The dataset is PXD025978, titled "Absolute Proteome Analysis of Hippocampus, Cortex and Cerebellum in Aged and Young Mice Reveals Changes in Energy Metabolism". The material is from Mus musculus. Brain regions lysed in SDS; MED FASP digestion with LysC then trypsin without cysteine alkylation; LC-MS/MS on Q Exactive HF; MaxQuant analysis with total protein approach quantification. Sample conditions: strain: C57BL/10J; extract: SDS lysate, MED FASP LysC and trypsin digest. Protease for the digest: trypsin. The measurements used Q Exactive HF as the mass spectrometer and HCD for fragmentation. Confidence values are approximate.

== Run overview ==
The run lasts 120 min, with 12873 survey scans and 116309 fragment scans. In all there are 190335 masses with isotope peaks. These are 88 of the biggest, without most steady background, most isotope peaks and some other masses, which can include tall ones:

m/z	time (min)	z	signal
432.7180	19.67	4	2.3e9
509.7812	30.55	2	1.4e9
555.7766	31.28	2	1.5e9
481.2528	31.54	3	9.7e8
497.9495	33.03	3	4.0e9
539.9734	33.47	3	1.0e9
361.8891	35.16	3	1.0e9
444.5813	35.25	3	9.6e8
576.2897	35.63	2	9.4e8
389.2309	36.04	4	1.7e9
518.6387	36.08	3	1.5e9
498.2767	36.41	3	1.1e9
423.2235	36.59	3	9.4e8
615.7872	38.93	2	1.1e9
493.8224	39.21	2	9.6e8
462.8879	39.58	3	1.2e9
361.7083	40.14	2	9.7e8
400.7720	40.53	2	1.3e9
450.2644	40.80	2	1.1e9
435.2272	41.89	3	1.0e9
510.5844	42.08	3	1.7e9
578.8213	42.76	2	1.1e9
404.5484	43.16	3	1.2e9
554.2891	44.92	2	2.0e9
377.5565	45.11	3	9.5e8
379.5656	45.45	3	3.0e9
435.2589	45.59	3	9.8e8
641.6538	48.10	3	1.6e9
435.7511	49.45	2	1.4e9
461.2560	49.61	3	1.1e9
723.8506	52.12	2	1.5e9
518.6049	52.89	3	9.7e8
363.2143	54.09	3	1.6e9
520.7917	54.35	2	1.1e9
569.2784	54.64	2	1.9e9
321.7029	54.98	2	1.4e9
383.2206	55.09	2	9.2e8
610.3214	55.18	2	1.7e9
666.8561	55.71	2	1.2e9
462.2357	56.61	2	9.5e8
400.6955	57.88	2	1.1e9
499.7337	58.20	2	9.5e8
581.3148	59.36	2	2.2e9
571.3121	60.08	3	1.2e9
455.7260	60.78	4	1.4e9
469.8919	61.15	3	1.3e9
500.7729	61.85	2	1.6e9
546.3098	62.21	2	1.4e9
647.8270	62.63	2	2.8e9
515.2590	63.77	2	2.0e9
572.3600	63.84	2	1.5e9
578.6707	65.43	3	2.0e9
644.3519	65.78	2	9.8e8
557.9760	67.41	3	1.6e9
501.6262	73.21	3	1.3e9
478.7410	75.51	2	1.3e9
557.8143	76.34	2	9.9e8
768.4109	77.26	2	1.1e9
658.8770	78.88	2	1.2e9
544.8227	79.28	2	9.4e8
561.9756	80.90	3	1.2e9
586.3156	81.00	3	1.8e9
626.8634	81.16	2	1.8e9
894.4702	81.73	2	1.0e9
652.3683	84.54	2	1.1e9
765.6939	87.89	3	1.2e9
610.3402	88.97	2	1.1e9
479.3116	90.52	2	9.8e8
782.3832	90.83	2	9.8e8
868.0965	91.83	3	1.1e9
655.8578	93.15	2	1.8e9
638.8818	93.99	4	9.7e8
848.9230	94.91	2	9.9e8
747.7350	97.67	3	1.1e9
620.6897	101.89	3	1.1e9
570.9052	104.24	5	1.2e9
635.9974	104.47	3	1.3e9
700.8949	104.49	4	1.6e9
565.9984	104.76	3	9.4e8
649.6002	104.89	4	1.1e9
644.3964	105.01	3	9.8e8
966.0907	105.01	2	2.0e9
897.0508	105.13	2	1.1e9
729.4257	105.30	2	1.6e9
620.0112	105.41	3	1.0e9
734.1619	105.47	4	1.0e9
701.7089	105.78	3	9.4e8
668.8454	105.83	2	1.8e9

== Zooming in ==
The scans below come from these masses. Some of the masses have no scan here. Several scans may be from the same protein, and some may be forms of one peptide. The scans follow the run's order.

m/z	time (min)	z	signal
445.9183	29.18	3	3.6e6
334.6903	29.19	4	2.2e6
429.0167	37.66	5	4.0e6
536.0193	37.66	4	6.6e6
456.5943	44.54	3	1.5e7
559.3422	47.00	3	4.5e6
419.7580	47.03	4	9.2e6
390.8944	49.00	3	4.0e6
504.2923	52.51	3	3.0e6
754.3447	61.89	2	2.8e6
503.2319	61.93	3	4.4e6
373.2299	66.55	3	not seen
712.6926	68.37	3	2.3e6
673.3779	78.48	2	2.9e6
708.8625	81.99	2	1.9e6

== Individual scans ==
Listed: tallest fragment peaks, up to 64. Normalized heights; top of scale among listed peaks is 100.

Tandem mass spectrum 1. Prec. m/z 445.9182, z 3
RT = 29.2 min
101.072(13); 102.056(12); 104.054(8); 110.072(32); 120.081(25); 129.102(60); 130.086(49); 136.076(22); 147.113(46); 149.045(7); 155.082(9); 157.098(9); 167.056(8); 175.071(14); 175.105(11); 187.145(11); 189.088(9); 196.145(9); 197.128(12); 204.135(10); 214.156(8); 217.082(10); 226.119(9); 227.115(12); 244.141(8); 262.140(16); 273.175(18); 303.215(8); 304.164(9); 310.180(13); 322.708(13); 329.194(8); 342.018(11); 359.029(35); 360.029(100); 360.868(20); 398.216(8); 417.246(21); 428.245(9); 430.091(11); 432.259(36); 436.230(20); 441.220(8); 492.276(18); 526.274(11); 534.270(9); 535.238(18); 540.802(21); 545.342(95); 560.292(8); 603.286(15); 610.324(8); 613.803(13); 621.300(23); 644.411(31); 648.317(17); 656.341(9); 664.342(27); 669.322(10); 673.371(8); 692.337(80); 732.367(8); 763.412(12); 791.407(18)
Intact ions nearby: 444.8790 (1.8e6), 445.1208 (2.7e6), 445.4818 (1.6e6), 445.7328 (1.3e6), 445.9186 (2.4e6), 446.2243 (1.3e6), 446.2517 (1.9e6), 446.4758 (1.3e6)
Peptide call: FRETSAVLERK
Estimated probability: 0.99
From: Phosphatase and actin regulator (Phactr2, B1AVP0)
Peak assignments: 102.056: immonium E, 120.081: immonium F, 129.102: y1-H2O, 130.086: y1-NH3, 147.113: y1, 273.175: y4^2, 303.215: y2, 322.708: y5^2, 432.259: y3, 534.270: b4, 545.342: y4, 603.286: b5-H2O, 621.300: b5, 644.411: y5, 664.342: a6, 692.337: b6, 763.412: a7, 791.407: b7

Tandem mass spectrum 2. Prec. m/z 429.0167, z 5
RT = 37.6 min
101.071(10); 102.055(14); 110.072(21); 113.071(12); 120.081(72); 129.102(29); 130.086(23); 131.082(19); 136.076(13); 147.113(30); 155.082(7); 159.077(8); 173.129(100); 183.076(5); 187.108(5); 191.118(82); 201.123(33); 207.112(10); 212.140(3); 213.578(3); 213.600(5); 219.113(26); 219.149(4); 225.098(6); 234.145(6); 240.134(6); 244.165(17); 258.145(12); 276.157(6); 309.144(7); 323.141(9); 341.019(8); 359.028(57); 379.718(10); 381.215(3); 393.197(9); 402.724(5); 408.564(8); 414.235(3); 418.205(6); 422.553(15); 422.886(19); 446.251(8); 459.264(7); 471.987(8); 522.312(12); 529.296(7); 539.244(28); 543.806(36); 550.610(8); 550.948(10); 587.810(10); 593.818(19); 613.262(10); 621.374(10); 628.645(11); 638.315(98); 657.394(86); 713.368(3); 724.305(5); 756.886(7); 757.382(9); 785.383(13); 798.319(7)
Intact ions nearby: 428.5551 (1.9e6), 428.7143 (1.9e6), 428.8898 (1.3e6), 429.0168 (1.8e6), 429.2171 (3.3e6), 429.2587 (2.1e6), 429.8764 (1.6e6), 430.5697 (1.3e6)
Peptide call: GTVSFHSHSDHRFLGTVEK
Estimated probability: 0.90
From: Cold shock domain-containing protein E1 (Csde1, Q91W50)
Peak assignments: 102.055: immonium E, 110.072: immonium H, 120.081: immonium F, 129.102: y1-H2O, 130.086: y1-NH3, 131.082: a2, 147.113: y1, 159.077: b2, 240.134: b3-H2O, 258.145: b3, 276.157: y2, 543.806: y9^2, 550.610: y14^3, 550.948: y14^3 M+1, 628.645: y16^3, 713.368: y12^2, 756.886: y13^2, 757.382: y13^2 M+1

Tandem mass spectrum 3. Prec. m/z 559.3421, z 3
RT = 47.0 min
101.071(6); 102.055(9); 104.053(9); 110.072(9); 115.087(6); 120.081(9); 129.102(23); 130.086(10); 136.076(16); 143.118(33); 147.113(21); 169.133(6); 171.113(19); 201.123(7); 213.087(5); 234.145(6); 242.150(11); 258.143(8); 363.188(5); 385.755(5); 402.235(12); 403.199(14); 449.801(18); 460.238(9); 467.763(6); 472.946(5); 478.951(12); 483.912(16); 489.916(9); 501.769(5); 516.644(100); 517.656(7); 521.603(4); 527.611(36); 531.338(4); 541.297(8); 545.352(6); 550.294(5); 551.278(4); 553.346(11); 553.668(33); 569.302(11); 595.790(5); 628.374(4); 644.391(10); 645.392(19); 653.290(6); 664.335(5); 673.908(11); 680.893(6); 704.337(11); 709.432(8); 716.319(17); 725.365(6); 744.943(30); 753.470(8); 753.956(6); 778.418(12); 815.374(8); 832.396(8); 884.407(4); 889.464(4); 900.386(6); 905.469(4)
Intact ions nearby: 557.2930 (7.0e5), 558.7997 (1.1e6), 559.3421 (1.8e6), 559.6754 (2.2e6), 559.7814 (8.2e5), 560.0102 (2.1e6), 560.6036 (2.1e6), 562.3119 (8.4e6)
Peptide call: AVAAPRPDRLVNRLK
Estimated probability: 0.90
From: Cold shock domain-containing protein E1 (Csde1, Q91W50)
Peak assignments: 129.102: y1-H2O, 130.086: y1-NH3, 143.118: a2, 147.113: y1, 171.113: b2, 242.150: b3, 449.801: y7^2, 467.763: b9^2, 553.668: parent-NH3^3, 673.908: y11-NH3^2, 744.943: y13-NH3^2, 778.418: b8

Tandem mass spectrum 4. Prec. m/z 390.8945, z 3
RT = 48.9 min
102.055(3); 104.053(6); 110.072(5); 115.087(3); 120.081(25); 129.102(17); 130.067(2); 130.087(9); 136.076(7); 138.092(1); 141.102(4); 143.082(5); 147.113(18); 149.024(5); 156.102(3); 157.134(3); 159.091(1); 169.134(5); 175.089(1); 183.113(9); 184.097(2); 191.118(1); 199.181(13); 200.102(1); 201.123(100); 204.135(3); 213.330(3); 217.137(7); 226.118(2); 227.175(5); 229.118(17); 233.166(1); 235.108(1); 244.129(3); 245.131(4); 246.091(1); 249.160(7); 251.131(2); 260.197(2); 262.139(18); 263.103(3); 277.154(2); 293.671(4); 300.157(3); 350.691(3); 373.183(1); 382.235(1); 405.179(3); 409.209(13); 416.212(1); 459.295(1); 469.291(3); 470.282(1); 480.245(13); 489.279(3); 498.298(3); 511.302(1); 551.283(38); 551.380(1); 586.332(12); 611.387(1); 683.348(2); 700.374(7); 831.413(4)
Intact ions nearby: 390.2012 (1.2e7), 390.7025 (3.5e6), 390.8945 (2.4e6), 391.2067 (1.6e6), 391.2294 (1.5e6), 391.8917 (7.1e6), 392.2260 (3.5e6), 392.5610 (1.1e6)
Peptide call: LILMNPEGRK
Estimated probability: 0.99
From: Receptor-type tyrosine-protein phosphatase mu (Ptprm, P28828)
Peak assignments: 102.055: immonium E, 104.053: immonium M, 129.102: y1-H2O, 130.087: y1-NH3, 147.113: y1, 199.181: a2, 227.175: b2, 293.671: y5^2, 350.691: y6^2, 416.212: y7^2, 489.279: y4, 586.332: y5, 683.348: y6-NH3, 700.374: y6, 831.413: y7

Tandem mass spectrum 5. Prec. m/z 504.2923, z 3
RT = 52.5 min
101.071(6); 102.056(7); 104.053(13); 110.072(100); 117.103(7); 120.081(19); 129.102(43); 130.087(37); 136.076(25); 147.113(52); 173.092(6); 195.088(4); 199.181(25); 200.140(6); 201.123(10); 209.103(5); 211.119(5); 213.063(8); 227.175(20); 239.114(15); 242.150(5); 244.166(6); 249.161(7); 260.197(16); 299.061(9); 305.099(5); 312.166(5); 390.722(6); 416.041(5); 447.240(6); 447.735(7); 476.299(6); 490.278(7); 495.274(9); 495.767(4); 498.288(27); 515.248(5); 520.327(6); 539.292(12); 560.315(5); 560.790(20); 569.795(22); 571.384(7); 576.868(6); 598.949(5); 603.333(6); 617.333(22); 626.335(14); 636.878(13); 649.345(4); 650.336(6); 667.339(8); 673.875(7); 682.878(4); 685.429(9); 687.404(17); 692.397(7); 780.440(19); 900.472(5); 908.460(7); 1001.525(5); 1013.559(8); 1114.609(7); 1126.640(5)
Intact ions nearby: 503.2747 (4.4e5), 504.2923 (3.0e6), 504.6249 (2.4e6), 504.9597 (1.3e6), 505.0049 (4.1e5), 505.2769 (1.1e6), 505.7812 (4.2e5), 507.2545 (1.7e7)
Peptide call: HTGAVSARNIMLLK
Estimated probability: 0.90
From: Cold shock domain-containing protein E1 (Csde1, Q91W50)
Peak assignments: 104.053: immonium M, 110.072: immonium H, 129.102: y1-H2O, 130.087: y1-NH3, 147.113: y1, 199.181: internal LL-CO, 211.119: a2, 227.175: internal LL, 239.114: b2, 260.197: y2, 447.735: b9^2, 495.274: b10-H2O^2, 498.288: parent-H2O^3, 560.790: b11-H2O^2, 569.795: b11^2, 617.333: b12-H2O^2, 626.335: b12^2, 636.878: y12^2, 673.875: b13-H2O^2, 682.878: b13^2, 687.404: y13^2

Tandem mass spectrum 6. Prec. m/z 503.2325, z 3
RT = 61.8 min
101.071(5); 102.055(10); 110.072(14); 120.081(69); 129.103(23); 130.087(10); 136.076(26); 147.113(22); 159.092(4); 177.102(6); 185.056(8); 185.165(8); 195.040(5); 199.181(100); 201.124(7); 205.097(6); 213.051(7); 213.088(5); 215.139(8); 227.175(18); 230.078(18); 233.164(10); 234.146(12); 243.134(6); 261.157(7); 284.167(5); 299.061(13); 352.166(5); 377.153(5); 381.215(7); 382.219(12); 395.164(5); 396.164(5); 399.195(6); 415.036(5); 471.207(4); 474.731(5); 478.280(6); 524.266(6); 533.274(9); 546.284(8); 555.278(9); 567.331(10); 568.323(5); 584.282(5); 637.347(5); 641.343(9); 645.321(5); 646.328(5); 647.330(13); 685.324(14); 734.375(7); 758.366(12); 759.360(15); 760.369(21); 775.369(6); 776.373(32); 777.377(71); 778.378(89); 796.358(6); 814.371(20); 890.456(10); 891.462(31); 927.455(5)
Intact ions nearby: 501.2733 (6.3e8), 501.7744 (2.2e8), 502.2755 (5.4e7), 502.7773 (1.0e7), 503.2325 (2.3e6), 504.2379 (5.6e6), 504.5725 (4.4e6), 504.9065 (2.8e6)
Peptide call: DNFGFIETANHDK
Estimated probability: 0.99
From: Cold shock domain-containing protein E1 (Csde1, Q91W50)
Peak assignments: 102.055: immonium E, 110.072: immonium H, 120.081: immonium F, 129.103: y1-H2O, 130.087: y1-NH3, 147.113: y1, 213.051: b2-NH3, 230.078: b2, 352.166: internal FGF, 377.153: b3, 399.195: y3, 584.282: y5, 685.324: y6, 796.358: y7-H2O, 814.371: y7, 927.455: y8

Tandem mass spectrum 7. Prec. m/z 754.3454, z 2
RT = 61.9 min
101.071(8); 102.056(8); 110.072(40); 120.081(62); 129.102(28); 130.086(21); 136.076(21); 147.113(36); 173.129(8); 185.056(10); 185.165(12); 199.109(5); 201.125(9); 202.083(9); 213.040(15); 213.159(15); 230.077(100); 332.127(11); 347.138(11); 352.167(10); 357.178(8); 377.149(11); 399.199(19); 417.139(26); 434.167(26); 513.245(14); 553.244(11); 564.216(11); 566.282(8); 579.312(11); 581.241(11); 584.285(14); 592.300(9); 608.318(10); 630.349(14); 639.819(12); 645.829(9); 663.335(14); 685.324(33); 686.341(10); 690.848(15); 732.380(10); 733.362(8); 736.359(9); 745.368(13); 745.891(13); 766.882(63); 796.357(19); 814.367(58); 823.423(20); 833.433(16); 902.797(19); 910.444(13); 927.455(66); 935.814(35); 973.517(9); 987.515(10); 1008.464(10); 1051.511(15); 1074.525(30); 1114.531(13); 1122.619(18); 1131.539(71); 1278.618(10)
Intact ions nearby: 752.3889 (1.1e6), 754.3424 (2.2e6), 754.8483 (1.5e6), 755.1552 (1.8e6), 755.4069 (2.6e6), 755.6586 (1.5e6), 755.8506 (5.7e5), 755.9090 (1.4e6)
The same neutral mass as scan 6, at another charge and at about the same time. The peaks in common include scan 6's b2, b3, y1, y3, y5, y6, y7 and y8.
Peptide call: DNFGFIETANHDK
Estimated probability: 0.99
From: Cold shock domain-containing protein E1 (Csde1, Q91W50)
Peak assignments: 102.056: immonium E, 110.072: immonium H, 120.081: immonium F, 129.102: y1-H2O, 130.086: y1-NH3, 147.113: y1, 202.083: a2, 230.077: b2, 352.167: internal FGF, 377.149: b3, 399.199: y3, 417.139: b4-NH3, 434.167: b4, 513.245: y4, 553.244: a5, 564.216: b5-NH3, 566.282: y10^2, 581.241: b5, 584.285: y5, 639.819: y11^2, 685.324: y6, 796.357: y7-H2O, 814.367: y7, 910.444: y8-NH3, 927.455: y8, 1074.525: y9, 1114.531: y10-NH3, 1131.539: y10, 1278.618: y11

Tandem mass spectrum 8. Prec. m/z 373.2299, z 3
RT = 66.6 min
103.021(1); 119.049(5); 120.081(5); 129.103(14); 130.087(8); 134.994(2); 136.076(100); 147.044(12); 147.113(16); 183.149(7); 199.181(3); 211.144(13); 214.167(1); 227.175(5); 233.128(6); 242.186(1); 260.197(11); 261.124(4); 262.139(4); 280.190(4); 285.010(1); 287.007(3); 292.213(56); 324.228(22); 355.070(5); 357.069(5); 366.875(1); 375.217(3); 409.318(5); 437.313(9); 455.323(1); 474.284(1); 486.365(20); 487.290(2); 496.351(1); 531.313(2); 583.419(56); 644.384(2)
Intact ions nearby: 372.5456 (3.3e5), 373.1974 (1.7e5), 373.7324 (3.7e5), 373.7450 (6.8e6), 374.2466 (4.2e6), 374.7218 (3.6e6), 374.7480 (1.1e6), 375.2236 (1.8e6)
Peptide call: AFRVLGVIDK
Estimated probability: 0.90
From: Ribosomal protein S6 kinase delta-1 (Rps6kc1, Q8BLK9)
Peak assignments: 120.081: immonium F, 129.103: y1-H2O, 130.087: y1-NH3, 147.113: y1, 262.139: y2, 375.217: b3, 474.284: b4, 531.313: y5, 644.384: b6

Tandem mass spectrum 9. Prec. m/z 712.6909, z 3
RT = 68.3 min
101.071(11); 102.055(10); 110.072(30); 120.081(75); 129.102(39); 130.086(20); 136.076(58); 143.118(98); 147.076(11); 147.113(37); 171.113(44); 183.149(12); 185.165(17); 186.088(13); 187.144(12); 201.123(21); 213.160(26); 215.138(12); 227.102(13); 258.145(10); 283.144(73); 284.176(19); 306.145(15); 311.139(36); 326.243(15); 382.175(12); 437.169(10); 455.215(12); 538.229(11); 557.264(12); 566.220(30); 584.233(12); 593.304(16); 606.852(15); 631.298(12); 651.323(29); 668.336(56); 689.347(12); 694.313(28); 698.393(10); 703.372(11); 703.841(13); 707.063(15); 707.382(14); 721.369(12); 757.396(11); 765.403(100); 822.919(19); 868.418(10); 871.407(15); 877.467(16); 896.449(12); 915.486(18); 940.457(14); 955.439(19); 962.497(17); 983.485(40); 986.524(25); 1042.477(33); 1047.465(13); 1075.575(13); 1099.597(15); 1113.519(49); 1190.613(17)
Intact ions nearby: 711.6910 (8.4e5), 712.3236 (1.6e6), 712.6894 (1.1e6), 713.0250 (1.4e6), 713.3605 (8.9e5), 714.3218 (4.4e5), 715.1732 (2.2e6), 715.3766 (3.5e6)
Peptide call: AVSSFDPEIDLSNQSGRVSK
Estimated probability: 0.90
From: Receptor-type tyrosine-protein phosphatase mu (Ptprm, P28828)
Peak assignments: 101.071: immonium Q, 102.055: immonium E, 120.081: immonium F, 129.102: y1-H2O, 130.086: y1-NH3, 143.118: a2, 147.113: y1, 171.113: b2, 258.145: b3, 437.169: internal SSFD, 455.215: internal DPEI, 765.403: y14^2, 822.919: y15^2, 896.449: y16^2, 962.497: y9, 983.485: y18^2, 1075.575: y10, 1190.613: y11
Further peaks fit a co-eluting peptide: YFASSFEWCRK (2+), giving 311.139: b2, 382.175: b3, 868.418: y6, 1042.477: y8, 1113.519: y9

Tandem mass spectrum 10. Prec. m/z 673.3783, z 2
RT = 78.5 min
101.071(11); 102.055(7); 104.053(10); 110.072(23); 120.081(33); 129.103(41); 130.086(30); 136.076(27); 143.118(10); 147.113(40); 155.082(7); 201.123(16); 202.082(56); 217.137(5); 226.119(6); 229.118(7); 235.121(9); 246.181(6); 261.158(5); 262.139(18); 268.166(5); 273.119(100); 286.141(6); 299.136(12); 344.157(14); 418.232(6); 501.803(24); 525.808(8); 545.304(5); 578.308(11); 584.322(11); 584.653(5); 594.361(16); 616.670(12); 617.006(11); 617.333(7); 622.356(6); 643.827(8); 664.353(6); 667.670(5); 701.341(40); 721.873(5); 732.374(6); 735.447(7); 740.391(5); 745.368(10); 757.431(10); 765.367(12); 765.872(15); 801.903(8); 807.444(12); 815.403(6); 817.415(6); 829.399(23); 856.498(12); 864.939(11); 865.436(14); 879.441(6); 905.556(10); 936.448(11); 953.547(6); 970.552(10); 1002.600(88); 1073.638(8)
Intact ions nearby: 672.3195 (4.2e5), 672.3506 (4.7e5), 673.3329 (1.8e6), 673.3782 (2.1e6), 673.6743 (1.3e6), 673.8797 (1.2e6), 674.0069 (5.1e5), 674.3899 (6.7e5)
Peptide call: SNAAPGLLNVYVK
Estimated probability: 0.99
From: Receptor-type tyrosine-protein phosphatase mu (Ptprm, P28828)
Peak assignments: 129.103: y1-H2O, 130.086: y1-NH3, 136.076: immonium Y, 147.113: y1, 155.082: internal PG, 202.082: b2, 226.119: internal APG, 246.181: y2, 268.166: internal PGL, 273.119: b3, 344.157: b4, 501.803: y9^2, 594.361: internal PGLLNV, 622.356: y5, 735.447: y6, 1002.600: y9, 1073.638: y10

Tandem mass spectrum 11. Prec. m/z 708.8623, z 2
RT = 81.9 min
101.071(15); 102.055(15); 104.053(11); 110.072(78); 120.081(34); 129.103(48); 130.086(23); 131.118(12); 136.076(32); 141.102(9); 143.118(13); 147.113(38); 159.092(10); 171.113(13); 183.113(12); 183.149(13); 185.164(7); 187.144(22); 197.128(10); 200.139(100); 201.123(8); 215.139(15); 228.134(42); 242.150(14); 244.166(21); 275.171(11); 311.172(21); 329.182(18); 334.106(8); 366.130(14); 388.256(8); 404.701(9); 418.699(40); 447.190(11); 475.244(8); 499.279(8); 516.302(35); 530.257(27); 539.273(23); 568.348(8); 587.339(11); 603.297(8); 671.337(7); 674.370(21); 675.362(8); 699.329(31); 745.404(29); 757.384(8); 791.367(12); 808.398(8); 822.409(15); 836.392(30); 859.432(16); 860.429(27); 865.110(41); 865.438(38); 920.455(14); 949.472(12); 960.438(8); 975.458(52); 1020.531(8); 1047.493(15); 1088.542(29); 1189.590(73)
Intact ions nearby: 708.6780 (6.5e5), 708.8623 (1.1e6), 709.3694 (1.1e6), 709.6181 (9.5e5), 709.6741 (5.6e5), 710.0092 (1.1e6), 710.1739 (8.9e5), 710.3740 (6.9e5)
Peptide call: NITLDDASAPRLM
Estimated probability: 0.99
From: Cold shock domain-containing protein E1 (Csde1, Q91W50)
Peak assignments: 104.053: immonium M, 200.139: a2, 228.134: b2, 311.172: b3-H2O, 329.182: b3, 516.302: y4, 587.339: y5, 674.370: y6, 745.404: y7, 860.429: y8, 975.458: y9, 1088.542: y10, 1189.590: y11

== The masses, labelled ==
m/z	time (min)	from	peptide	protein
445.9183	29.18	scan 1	FRETSAVLERK	Phactr2
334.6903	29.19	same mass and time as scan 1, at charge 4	FRETSAVLERK	Phactr2
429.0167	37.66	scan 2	GTVSFHSHSDHRFLGTVEK	Csde1
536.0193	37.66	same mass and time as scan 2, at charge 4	GTVSFHSHSDHRFLGTVEK	Csde1
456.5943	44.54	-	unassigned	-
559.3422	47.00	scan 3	AVAAPRPDRLVNRLK	Csde1
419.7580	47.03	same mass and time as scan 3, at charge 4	AVAAPRPDRLVNRLK	Csde1
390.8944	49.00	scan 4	LILMNPEGRK	Ptprm
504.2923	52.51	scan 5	HTGAVSARNIMLLK	Csde1
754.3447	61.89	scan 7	DNFGFIETANHDK	Csde1
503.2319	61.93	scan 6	DNFGFIETANHDK	Csde1
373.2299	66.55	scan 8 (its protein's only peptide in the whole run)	AFRVLGVIDK	Rps6kc1 (rests on one peptide)
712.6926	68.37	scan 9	AVSSFDPEIDLSNQSGRVSK	Ptprm
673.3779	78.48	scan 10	SNAAPGLLNVYVK	Ptprm
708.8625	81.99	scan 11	NITLDDASAPRLM	Csde1

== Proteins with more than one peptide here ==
- Scans 2, 3, 5, 6, 7 and 11: 5 peptides of Cold shock domain-containing protein E1 (Csde1, Q91W50). These scans cover residues 167-180, 416-434, 528-540 and 744-771 of its 798 residues.
- Scans 4, 9 and 10: 3 peptides of Receptor-type tyrosine-protein phosphatase mu (Ptprm, P28828). These scans cover residues 107-119, 459-468 and 522-541 of its 1452 residues.